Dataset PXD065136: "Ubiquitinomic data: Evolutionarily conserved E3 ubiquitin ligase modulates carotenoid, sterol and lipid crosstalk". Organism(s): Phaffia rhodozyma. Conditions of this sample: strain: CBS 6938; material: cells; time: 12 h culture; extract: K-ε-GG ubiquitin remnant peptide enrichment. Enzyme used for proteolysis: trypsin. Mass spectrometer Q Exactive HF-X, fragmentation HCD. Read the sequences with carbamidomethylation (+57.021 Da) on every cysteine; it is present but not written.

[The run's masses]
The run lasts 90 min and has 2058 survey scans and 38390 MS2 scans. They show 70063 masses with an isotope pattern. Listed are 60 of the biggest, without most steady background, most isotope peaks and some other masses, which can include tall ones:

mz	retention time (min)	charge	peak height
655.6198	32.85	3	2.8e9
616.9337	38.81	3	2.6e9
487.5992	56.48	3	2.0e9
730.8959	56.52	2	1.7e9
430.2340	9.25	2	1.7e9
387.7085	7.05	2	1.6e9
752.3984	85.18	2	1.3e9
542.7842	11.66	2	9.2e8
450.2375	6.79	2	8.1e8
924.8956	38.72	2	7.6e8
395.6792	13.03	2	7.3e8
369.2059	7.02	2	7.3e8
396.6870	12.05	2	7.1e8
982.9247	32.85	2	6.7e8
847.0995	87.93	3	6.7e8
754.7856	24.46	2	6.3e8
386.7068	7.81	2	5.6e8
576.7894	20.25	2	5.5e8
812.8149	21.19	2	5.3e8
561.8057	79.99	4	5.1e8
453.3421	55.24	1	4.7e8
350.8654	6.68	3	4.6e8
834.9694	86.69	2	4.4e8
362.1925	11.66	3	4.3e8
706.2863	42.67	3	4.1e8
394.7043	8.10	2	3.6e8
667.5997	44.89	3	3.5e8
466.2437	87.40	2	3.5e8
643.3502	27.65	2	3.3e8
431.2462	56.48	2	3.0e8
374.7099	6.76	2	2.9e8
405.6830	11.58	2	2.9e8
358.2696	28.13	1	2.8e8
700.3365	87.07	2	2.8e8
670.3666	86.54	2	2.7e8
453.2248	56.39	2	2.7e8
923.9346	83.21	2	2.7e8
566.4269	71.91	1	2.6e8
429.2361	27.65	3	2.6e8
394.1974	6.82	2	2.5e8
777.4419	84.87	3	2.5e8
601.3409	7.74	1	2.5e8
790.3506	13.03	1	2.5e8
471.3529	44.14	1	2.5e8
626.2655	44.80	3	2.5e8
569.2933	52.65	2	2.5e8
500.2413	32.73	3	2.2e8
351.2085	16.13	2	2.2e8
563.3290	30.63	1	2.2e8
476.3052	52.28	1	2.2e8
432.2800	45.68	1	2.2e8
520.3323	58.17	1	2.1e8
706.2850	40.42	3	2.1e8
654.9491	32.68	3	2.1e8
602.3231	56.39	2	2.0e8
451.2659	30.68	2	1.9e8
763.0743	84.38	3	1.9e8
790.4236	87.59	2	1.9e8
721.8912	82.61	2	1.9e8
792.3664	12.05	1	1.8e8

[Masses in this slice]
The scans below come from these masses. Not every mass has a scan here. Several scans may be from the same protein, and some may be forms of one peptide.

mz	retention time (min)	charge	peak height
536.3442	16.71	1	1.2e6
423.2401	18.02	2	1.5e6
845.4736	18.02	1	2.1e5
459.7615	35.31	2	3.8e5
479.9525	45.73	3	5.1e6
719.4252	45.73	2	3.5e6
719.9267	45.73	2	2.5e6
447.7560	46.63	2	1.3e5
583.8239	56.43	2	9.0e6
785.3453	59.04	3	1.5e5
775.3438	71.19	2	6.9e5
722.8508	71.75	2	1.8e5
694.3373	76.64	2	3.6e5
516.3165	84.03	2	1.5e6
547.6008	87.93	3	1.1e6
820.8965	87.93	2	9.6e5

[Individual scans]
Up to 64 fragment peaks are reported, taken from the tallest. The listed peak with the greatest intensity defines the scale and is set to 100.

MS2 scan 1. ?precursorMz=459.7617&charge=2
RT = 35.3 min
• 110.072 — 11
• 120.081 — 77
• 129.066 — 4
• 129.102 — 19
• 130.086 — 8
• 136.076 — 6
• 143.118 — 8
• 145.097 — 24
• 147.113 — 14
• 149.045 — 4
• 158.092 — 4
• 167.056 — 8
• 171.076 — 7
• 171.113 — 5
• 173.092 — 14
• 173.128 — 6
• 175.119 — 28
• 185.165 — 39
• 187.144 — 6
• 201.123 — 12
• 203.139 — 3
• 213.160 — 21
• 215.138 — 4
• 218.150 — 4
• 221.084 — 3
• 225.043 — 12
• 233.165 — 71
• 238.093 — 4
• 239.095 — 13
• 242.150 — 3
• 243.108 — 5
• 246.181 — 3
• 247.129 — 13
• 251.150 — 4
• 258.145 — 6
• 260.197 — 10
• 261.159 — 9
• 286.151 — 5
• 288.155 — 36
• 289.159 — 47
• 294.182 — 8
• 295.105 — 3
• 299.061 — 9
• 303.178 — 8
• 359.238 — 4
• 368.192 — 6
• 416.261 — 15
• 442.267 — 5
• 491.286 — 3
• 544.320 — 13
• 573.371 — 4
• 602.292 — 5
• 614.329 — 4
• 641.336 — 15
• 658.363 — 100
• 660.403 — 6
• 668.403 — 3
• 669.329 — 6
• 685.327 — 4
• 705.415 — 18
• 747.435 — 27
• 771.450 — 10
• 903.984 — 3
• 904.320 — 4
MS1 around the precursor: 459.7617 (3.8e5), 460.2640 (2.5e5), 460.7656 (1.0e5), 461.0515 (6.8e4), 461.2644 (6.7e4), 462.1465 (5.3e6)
Possible sequences:
- FINQLQR (very high)
From: Endoplasmic reticulum glucose-regulated protein (GRP94/endoplasmin), HSP90 family (A0A0F7SQF2, Phaffia rhodozyma)
Ion assignments: 175.119 is y1 +R; 303.178 is y2 +Q; 416.261 is y3 +L; 544.320 is y4 +Q; 658.363 is y5 +N; 771.450 is y6 +I; 261.159 is b2 +FI; 158.092 is y1-NH3; 286.151 is y2-NH3; 641.336 is y5-NH3; 233.165 is a2; 242.150 is QL internal; 243.108 is NQ internal; 120.081 is immonium F

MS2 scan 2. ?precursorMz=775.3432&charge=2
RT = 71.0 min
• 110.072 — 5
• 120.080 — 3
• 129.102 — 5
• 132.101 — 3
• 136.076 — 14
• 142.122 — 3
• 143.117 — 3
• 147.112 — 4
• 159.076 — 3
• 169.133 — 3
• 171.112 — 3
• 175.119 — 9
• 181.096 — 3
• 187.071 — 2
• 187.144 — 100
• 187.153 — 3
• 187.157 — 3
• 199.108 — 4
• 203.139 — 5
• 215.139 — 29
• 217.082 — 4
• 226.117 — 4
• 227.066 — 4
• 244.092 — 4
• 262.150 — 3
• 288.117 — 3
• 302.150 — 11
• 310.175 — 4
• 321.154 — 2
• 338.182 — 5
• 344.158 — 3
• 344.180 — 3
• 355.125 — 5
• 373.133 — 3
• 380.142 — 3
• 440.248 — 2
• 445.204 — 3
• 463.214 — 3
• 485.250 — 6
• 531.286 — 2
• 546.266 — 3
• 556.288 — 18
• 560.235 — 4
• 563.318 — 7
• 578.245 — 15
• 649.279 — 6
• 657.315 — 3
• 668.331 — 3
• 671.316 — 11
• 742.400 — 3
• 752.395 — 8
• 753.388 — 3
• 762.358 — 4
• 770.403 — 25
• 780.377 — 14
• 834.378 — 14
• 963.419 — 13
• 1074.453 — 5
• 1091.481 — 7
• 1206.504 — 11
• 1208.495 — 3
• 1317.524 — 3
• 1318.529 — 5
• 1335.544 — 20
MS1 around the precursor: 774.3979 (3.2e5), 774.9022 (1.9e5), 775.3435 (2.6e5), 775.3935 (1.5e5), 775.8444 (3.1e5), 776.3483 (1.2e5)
Possible sequences:
- TIEDQEYDAFYR (very high)
From: Endoplasmic reticulum glucose-regulated protein (GRP94/endoplasmin), HSP90 family (A0A0F7SQF2, Phaffia rhodozyma)
Ion assignments: 175.119 is y1 +R; 338.182 is y2 +Y; 485.250 is y3 +F; 556.288 is y4 +A; 671.316 is y5 +D; 834.378 is y6 +Y; 963.419 is y7 +E; 1091.481 is y8 +Q; 1206.504 is y9 +D; 1335.544 is y10 +E; 215.139 is b2 +TI; 344.180 is b3 +E; 321.154 is y2-NH3; 1074.453 is y8-NH3; 1318.529 is y10-NH3; 187.144 is a2; 159.076 is DA-CO internal; 187.071 is DA internal; 244.092 is DQ internal; 355.125 is EDQ-H2O internal; 373.133 is EDQ internal; 120.080 is immonium F; 136.076 is immonium Y

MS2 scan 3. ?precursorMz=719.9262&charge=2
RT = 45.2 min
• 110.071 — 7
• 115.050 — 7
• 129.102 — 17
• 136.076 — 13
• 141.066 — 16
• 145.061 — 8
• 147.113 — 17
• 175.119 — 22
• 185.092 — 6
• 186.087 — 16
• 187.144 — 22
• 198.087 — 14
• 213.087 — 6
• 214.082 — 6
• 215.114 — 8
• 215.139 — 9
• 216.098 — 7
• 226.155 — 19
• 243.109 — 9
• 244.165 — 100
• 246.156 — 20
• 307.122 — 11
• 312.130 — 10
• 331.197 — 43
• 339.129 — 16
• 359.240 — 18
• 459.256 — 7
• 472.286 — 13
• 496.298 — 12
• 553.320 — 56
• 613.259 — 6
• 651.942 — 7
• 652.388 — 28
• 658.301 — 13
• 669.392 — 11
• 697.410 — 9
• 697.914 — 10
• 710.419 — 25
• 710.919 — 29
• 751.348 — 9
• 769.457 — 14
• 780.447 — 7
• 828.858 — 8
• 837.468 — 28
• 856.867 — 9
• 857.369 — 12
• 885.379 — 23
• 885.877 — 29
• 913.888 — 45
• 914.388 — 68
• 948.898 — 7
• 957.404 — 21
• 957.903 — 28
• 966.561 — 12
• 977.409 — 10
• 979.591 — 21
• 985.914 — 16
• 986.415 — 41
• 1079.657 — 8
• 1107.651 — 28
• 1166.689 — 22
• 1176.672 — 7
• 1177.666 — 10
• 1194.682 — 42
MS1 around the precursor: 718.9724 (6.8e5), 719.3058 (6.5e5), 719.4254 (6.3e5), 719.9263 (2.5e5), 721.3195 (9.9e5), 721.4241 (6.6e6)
Possible sequences:
- TITRPLSPLQSPK selected as M+1 (very high)
From: Endoplasmic reticulum glucose-regulated protein (GRP94/endoplasmin), HSP90 family (A0A0F7SQF2, Phaffia rhodozyma)
Ion assignments: 147.113 is y1 +K; 244.165 is y2 +P; 331.197 is y3 +S; 459.256 is y4 +Q; 669.392 is y6 +PL; 966.561 is y9 +PLS; 215.139 is b2 +TI; 472.286 is b4 +TR; 769.457 is b7 +PLS; 979.591 is b9 +PL; 1107.651 is b10 +Q; 1194.682 is b11 +S; 129.102 is y1-H2O; 226.155 is y2-H2O; 553.320 is y10-NH3^2+; 1176.672 is b11-H2O; 1177.666 is b11-NH3; 187.144 is a2; 1079.657 is a10; 1166.689 is a11; 710.419 is precursor-H2O^2+; 710.919 is precursor-H2O^2+ 13C

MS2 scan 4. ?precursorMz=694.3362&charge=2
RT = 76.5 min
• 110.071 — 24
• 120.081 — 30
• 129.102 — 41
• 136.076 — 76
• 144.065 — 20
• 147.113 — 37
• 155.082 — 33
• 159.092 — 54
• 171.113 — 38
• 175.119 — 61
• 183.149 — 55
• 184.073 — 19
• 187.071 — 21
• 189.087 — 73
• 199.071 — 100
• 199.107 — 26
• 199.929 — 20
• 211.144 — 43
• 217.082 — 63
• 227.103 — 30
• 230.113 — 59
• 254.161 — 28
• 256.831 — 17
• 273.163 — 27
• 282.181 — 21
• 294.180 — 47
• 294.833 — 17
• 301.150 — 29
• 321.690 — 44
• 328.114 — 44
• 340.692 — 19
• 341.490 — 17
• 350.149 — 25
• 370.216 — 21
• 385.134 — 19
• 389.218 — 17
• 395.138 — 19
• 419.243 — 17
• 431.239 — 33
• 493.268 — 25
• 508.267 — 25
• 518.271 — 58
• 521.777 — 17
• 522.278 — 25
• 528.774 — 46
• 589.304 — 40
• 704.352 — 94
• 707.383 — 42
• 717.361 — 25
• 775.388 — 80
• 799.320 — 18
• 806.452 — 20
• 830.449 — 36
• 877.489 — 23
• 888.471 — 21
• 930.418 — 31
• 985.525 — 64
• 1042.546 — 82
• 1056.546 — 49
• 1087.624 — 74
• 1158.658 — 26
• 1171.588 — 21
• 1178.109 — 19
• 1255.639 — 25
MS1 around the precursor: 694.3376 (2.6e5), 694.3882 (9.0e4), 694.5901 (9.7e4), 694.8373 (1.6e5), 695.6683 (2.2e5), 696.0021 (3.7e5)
Possible sequences:
- DTEGPLAWSHFK (very high)
From: Endoplasmic reticulum glucose-regulated protein (GRP94/endoplasmin), HSP90 family (A0A0F7SQF2, Phaffia rhodozyma)
Ion assignments: 147.113 is y1 +K; 294.180 is y2 +F; 431.239 is y3 +H; 518.271 is y4 +S; 704.352 is y5 +W; 775.388 is y6 +A; 888.471 is y7 +L; 985.525 is y8 +P; 493.268 is y8^2+; 1042.546 is y9 +G; 521.777 is y9^2+; 1171.588 is y10 +E; 217.082 is b2 +DT; 129.102 is y1-H2O; 199.071 is b2-H2O; 328.114 is b3-H2O; 385.134 is b4-H2O; 189.087 is a2; 155.082 is GP internal; 183.149 is PL-CO internal; 187.071 is EG internal; 211.144 is PL internal; 282.181 is PLA internal; 110.071 is immonium H; 120.081 is immonium F; 159.092 is immonium W

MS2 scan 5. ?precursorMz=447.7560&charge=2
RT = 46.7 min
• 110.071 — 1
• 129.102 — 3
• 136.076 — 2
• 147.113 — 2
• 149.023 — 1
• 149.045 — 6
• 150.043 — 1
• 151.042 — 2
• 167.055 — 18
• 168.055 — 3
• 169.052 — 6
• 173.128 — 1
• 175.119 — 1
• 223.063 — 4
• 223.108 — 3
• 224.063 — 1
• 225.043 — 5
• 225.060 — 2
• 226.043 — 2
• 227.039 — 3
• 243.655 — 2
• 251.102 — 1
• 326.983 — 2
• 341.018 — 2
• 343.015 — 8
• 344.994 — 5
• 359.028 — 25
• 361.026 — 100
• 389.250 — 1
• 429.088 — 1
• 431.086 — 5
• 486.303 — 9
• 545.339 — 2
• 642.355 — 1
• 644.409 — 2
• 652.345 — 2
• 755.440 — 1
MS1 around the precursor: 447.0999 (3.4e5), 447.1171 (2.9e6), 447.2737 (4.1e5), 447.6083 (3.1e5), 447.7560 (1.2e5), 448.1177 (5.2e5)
Possible sequences:
- SYVALVSR (low)
From: 21S rRNA pseudouridine(2819) synthase (A0A0F7SV01, Phaffia rhodozyma), if the peptide is right
Ion assignments: 175.119 is y1 +R; 545.339 is y5; 644.409 is y6 +V; 251.102 is b2 +SY; 223.108 is a2; 136.076 is immonium Y

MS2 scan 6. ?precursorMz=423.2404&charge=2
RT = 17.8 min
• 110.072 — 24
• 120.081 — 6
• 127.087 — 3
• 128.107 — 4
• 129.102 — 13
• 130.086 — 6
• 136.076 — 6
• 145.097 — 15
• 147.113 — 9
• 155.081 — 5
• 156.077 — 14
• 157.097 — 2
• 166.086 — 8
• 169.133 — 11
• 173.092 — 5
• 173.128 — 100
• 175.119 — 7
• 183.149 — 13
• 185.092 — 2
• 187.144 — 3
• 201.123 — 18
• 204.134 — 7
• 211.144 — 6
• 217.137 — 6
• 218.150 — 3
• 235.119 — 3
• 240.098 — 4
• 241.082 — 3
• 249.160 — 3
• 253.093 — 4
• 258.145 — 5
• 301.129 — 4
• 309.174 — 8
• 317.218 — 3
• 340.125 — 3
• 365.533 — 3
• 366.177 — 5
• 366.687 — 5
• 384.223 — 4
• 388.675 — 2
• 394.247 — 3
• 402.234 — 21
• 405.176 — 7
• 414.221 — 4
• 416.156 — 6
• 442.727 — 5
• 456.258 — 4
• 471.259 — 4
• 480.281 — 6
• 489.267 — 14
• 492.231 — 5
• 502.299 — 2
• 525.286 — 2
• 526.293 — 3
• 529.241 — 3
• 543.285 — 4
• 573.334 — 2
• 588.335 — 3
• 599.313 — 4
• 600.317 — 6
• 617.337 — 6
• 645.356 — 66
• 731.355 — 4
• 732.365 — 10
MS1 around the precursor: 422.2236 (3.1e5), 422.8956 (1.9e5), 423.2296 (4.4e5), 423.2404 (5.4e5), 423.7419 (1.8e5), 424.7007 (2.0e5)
Possible sequences:
- SIGVSPSAK (very high)
From: Endoplasmic reticulum glucose-regulated protein (GRP94/endoplasmin), HSP90 family (A0A0F7SQF2, Phaffia rhodozyma)
Ion assignments: 147.113 is y1 +K; 218.150 is y2 +A; 402.234 is y4 +PS; 489.267 is y5 +S; 588.335 is y6 +V; 645.356 is y7 +G; 201.123 is b2 +SI; 258.145 is b3 +G; 129.102 is y1-H2O; 130.086 is y1-NH3; 384.223 is y4-H2O; 471.259 is y5-H2O; 173.128 is a2; 157.097 is GV internal; 185.092 is SP internal
Probably mixed in: IDHYLGK (2+, m/z 423.23): 204.134 is y2; 317.218 is y3; 366.177 is b3; 480.281 is y4; 529.241 is b4; 617.337 is y5; 732.365 is y6

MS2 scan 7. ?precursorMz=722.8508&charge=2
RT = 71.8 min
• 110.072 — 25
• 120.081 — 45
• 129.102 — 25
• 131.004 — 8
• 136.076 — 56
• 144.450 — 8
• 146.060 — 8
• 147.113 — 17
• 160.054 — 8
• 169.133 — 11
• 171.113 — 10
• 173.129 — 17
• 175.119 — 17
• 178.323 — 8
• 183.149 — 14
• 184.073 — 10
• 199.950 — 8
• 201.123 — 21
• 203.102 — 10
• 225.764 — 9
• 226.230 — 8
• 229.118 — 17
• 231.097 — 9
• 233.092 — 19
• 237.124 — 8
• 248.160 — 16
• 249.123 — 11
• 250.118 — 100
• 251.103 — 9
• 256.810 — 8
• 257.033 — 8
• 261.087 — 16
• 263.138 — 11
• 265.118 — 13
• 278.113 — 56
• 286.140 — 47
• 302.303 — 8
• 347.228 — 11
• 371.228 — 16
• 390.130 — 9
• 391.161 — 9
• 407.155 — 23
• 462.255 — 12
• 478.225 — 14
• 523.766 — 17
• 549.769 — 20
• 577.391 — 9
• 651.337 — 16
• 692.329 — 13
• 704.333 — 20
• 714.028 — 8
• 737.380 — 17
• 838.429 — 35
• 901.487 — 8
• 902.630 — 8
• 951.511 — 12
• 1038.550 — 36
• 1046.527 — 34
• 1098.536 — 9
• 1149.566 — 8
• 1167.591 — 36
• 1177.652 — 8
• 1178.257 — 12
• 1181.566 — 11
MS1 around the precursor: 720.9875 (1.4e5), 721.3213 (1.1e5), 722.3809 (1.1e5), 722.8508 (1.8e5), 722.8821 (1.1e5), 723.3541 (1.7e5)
Possible sequences:
- NYESLTFQDVTK (very high)
From: Endoplasmic reticulum glucose-regulated protein (GRP94/endoplasmin), HSP90 family (A0A0F7SQF2, Phaffia rhodozyma)
Ion assignments: 147.113 is y1 +K; 248.160 is y2 +T; 347.228 is y3 +V; 462.255 is y4 +D; 737.380 is y6 +FQ; 838.429 is y7 +T; 951.511 is y8 +L; 1038.550 is y9 +S; 1167.591 is y10 +E; 278.113 is b2 +NY; 407.155 is b3 +E; 129.102 is y1-H2O; 261.087 is b2-NH3; 390.130 is b3-NH3; 250.118 is a2; 173.129 is SL-CO internal; 201.123 is SL internal; 249.123 is TF internal; 391.161 is FQD internal; 120.081 is immonium F; 136.076 is immonium Y

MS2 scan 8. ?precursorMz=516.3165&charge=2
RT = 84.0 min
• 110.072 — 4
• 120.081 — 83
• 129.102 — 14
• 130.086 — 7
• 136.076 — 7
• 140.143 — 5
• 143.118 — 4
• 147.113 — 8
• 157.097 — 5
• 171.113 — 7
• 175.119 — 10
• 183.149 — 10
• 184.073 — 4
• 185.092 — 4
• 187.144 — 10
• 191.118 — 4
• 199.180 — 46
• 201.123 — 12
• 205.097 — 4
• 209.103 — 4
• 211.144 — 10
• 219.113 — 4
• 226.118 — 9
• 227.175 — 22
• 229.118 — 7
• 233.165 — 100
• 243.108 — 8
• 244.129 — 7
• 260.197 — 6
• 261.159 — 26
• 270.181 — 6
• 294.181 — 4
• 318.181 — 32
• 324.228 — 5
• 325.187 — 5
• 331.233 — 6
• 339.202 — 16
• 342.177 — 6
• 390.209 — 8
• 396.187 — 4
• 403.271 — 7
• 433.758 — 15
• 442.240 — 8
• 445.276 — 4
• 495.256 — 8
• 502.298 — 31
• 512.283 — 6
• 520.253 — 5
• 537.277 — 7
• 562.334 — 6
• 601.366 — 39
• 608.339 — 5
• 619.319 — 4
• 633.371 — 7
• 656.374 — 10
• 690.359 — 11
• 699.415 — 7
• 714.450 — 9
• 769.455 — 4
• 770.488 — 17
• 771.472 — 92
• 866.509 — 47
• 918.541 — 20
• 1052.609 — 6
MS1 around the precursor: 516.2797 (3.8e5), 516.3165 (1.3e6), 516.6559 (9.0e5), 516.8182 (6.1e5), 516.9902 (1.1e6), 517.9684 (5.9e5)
Possible sequences:
- LFGLVGNALK (very high)
From: Endoplasmic reticulum glucose-regulated protein (GRP94/endoplasmin), HSP90 family (A0A0F7SQF2, Phaffia rhodozyma)
Ion assignments: 147.113 is y1 +K; 260.197 is y2 +L; 331.233 is y3 +A; 445.276 is y4 +N; 502.298 is y5 +G; 601.366 is y6 +V; 714.450 is y7 +L; 771.472 is y8 +G; 918.541 is y9 +F; 261.159 is b2 +LF; 318.181 is b3 +G; 129.102 is y1-H2O; 130.086 is y1-NH3; 233.165 is a2; 143.118 is GL-CO internal; 157.097 is VG internal; 171.113 is GL internal; 205.097 is FG internal; 243.108 is GNA internal; 270.181 is GLV internal; 342.177 is VGNA internal; 120.081 is immonium F
Probably mixed in: IILGVSVPLTLHASK (3+, m/z 516.66): 227.175 is b2; 442.240 is y4; 656.374 is y6; 769.455 is y7; 866.509 is y8; 1052.609 is y10

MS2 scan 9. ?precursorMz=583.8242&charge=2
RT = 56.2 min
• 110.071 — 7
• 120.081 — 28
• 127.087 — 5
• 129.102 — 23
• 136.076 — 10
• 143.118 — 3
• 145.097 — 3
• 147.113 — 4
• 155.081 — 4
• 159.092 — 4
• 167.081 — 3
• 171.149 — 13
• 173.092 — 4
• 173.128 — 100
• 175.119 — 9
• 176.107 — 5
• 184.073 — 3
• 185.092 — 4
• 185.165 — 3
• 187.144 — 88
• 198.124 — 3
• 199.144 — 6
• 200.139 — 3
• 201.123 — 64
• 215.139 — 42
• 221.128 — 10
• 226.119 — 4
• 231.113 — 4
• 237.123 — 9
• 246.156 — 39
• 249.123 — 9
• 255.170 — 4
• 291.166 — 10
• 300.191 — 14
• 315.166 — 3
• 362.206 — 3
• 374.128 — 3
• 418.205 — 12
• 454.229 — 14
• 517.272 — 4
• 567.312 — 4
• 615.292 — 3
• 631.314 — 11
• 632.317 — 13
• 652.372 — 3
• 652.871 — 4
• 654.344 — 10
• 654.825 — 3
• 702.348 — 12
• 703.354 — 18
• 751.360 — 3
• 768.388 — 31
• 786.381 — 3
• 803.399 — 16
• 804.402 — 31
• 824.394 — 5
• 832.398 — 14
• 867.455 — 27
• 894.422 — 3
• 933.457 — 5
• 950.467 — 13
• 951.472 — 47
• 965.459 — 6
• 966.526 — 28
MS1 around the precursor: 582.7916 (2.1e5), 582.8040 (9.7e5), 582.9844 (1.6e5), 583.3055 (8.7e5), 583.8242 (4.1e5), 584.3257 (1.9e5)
Possible sequences:
- SIVVNSLYGSK (very high)
From: Endoplasmic reticulum glucose-regulated protein (GRP94/endoplasmin), HSP90 family (A0A0F7SQF2, Phaffia rhodozyma)
Ion assignments: 147.113 is y1 +K; 291.166 is y3 +GS; 454.229 is y4 +Y; 567.312 is y5 +L; 654.344 is y6 +S; 768.388 is y7 +N; 867.455 is y8 +V; 966.526 is y9 +V; 201.123 is b2 +SI; 300.191 is b3 +V; 129.102 is y1-H2O; 751.360 is y7-NH3; 173.128 is a2; 315.166 is NSL internal; 136.076 is immonium Y
Probably mixed in: TLFTANVGDAR (2+, m/z 582.80): 175.119 is y1; 215.139 is b2; 246.156 is y2; 362.206 is b3; 418.205 is y4; 517.272 is y5; 631.314 is y6; 702.348 is y7; 803.399 is y8; 950.467 is y9

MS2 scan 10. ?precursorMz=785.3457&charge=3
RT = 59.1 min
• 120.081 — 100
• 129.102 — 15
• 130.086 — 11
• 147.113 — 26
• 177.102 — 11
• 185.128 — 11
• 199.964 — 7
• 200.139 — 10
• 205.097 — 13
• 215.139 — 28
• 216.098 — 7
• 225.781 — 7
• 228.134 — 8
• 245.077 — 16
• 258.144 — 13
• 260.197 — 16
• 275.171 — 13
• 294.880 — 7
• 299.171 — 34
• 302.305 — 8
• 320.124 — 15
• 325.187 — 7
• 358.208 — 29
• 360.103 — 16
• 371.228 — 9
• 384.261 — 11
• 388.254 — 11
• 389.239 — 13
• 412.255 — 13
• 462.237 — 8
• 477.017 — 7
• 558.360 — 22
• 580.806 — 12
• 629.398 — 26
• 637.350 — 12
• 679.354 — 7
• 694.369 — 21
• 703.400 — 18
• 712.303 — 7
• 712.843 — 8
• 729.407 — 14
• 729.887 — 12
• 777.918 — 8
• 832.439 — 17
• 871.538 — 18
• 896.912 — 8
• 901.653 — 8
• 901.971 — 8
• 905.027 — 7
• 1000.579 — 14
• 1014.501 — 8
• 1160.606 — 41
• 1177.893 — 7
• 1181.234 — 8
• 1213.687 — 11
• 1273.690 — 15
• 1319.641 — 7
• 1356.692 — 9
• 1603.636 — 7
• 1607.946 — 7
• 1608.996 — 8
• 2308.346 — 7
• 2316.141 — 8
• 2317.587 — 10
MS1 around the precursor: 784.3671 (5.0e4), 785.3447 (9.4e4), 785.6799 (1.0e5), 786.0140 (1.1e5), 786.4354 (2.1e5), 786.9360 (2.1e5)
Possible sequences:
- FGDEDLDDEDEK(gg)ESQVEIK (high)
From: Endoplasmic reticulum glucose-regulated protein (GRP94/endoplasmin), HSP90 family (A0A0F7SQF2, Phaffia rhodozyma)
Ion assignments: 147.113 is y1 +K; 260.197 is y2 +I; 389.239 is y3 +E; 703.400 is y6 +SQV; 832.439 is y7 +E; 205.097 is b2 +FG; 320.124 is b3 +D; 129.102 is y1-H2O; 130.086 is y1-NH3; 371.228 is y3-H2O; 177.102 is a2; 360.103 is DED internal; 120.081 is immonium F

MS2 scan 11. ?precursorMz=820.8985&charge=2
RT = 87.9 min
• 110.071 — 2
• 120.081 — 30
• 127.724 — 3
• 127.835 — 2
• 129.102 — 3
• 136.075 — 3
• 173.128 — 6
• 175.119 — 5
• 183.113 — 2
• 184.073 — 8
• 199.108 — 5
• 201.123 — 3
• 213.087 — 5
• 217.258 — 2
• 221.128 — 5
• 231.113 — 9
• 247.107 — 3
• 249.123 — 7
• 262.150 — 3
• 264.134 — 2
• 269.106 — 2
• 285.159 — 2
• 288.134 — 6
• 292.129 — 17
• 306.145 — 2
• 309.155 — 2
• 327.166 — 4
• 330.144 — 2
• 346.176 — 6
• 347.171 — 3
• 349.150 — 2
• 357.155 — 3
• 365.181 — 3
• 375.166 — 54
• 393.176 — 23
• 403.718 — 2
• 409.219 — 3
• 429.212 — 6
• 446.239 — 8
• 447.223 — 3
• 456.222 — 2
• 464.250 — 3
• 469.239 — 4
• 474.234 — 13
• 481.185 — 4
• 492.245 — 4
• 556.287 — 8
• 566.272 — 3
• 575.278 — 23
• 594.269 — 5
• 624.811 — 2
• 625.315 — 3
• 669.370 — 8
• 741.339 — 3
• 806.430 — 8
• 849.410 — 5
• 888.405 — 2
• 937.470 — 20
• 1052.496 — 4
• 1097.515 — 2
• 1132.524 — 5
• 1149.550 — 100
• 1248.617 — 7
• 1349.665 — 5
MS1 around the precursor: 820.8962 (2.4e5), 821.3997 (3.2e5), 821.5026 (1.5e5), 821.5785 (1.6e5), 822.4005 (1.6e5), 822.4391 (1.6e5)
Possible sequences:
- SGFTVPDMHLFFSR (very high)
From: Endoplasmic reticulum glucose-regulated protein (GRP94/endoplasmin), HSP90 family (A0A0F7SQF2, Phaffia rhodozyma)
Ion assignments: 175.119 is y1 +R; 262.150 is y2 +S; 409.219 is y3 +F; 556.287 is y4 +F; 669.370 is y5 +L; 806.430 is y6 +H; 937.470 is y7 +M; 469.239 is y7^2+; 1052.496 is y8 +D; 1149.550 is y9 +P; 575.278 is y9^2+; 1248.617 is y10 +V; 624.811 is y10^2+; 1349.665 is y11 +T; 292.129 is b3 +SGF; 393.176 is b4 +T; 492.245 is b5 +V; 1132.524 is y9-NH3; 566.272 is y9-H2O^2+; 375.166 is b4-H2O; 474.234 is b5-H2O; 264.134 is a3; 365.181 is a4; 464.250 is a5; 173.128 is TV-CO internal; 183.113 is TV-H2O internal; 201.123 is TV internal; 213.087 is PD internal; 221.128 is FT-CO internal; 231.113 is FT-H2O internal; 249.123 is FT internal; 269.106 is MH internal; 288.134 is GFT-H2O internal; 306.145 is GFT internal; 481.185 is PDMH internal; 594.269 is PDMHL internal; 741.339 is PDMHLF internal; 110.071 is immonium H; 120.081 is immonium F; 625.315 is y10^2+ 13C

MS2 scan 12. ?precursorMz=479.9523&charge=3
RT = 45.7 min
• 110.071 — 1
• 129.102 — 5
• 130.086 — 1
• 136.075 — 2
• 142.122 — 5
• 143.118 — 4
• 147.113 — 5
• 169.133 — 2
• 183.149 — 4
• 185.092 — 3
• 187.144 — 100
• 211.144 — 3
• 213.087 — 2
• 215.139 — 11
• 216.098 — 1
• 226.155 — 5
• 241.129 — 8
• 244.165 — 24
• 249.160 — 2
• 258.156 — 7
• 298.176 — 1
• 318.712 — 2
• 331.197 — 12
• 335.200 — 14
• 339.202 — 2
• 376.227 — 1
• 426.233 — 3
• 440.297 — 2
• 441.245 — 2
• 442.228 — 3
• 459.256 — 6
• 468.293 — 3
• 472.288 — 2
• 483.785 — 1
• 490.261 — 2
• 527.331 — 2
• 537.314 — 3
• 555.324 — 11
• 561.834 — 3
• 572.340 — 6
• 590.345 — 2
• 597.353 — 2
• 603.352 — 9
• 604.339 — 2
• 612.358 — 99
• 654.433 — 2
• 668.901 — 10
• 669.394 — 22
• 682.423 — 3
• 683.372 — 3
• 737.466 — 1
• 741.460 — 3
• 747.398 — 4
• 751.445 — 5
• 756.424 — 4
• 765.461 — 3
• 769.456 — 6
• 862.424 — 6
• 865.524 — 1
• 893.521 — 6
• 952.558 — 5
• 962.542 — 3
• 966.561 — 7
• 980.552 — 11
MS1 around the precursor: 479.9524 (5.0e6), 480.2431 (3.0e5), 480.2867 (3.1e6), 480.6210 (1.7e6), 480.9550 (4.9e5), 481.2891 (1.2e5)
Possible sequences:
- TITRPLSPLQSPK (very high)
From: Endoplasmic reticulum glucose-regulated protein (GRP94/endoplasmin), HSP90 family (A0A0F7SQF2, Phaffia rhodozyma)
Ion assignments: 147.113 is y1 +K; 244.165 is y2 +P; 331.197 is y3 +S; 459.256 is y4 +Q; 572.340 is y5 +L; 669.394 is y6 +P; 335.200 is y6^2+; 756.424 is y7 +S; 966.561 is y9 +PL; 483.785 is y9^2+; 561.834 is y10^2+ +R; 612.358 is y11^2+ +T; 668.901 is y12^2+ +I; 215.139 is b2 +TI; 472.288 is b4 +TR; 682.423 is b6 +PL; 769.456 is b7 +S; 129.102 is y1-H2O; 130.086 is y1-NH3; 226.155 is y2-H2O; 441.245 is y4-H2O; 442.228 is y4-NH3; 603.352 is y11-H2O^2+; 298.176 is b3-H2O; 751.445 is b7-H2O; 376.227 is b7-H2O^2+; 187.144 is a2; 654.433 is a6; 741.460 is a7; 183.149 is PL-CO internal; 185.092 is SP internal; 211.144 is PL internal; 216.098 is QS internal; 258.156 is TR internal; 339.202 is PLQ internal; 426.233 is SPLQ internal; 468.293 is ITRP internal

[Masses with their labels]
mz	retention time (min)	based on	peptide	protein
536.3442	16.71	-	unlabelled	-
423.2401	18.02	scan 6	SIGVSPSAK	Endoplasmic reticulum glucose-regulated protein (GRP94/endoplasmin), HSP90 family (A0A0F7SQF2)
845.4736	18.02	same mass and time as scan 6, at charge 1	SIGVSPSAK	Endoplasmic reticulum glucose-regulated protein (GRP94/endoplasmin), HSP90 family (A0A0F7SQF2)
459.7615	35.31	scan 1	FINQLQR	Endoplasmic reticulum glucose-regulated protein (GRP94/endoplasmin), HSP90 family (A0A0F7SQF2)
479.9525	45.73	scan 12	TITRPLSPLQSPK	Endoplasmic reticulum glucose-regulated protein (GRP94/endoplasmin), HSP90 family (A0A0F7SQF2)
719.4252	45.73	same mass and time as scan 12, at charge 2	TITRPLSPLQSPK	Endoplasmic reticulum glucose-regulated protein (GRP94/endoplasmin), HSP90 family (A0A0F7SQF2)
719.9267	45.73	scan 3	TITRPLSPLQSPK selected as M+1	Endoplasmic reticulum glucose-regulated protein (GRP94/endoplasmin), HSP90 family (A0A0F7SQF2)
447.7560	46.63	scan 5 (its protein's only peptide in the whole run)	SYVALVSR (only a guess)	21S rRNA pseudouridine(2819) synthase (A0A0F7SV01), if the peptide is right (rests on one peptide)
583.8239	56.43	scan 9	SIVVNSLYGSK	Endoplasmic reticulum glucose-regulated protein (GRP94/endoplasmin), HSP90 family (A0A0F7SQF2)
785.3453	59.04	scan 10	FGDEDLDDEDEK(gg)ESQVEIK	Endoplasmic reticulum glucose-regulated protein (GRP94/endoplasmin), HSP90 family (A0A0F7SQF2)
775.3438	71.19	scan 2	TIEDQEYDAFYR	Endoplasmic reticulum glucose-regulated protein (GRP94/endoplasmin), HSP90 family (A0A0F7SQF2)
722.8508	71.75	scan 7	NYESLTFQDVTK	Endoplasmic reticulum glucose-regulated protein (GRP94/endoplasmin), HSP90 family (A0A0F7SQF2)
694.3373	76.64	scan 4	DTEGPLAWSHFK	Endoplasmic reticulum glucose-regulated protein (GRP94/endoplasmin), HSP90 family (A0A0F7SQF2)
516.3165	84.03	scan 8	LFGLVGNALK	Endoplasmic reticulum glucose-regulated protein (GRP94/endoplasmin), HSP90 family (A0A0F7SQF2)
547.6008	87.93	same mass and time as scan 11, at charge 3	SGFTVPDMHLFFSR	Endoplasmic reticulum glucose-regulated protein (GRP94/endoplasmin), HSP90 family (A0A0F7SQF2)
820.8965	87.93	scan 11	SGFTVPDMHLFFSR	Endoplasmic reticulum glucose-regulated protein (GRP94/endoplasmin), HSP90 family (A0A0F7SQF2)

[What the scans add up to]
- Scans 1, 2, 3, 4, 6, 7, 8, 9, 10, 11 and 12: 10 peptides of Endoplasmic reticulum glucose-regulated protein (GRP94/endoplasmin), HSP90 family (A0A0F7SQF2, Phaffia rhodozyma). These scans cover residues 40-50, 253-265, 312-323, 328-339, 420-426, 450-459, 548-559, 564-582, 697-710 and 718-726 of its 801 residues.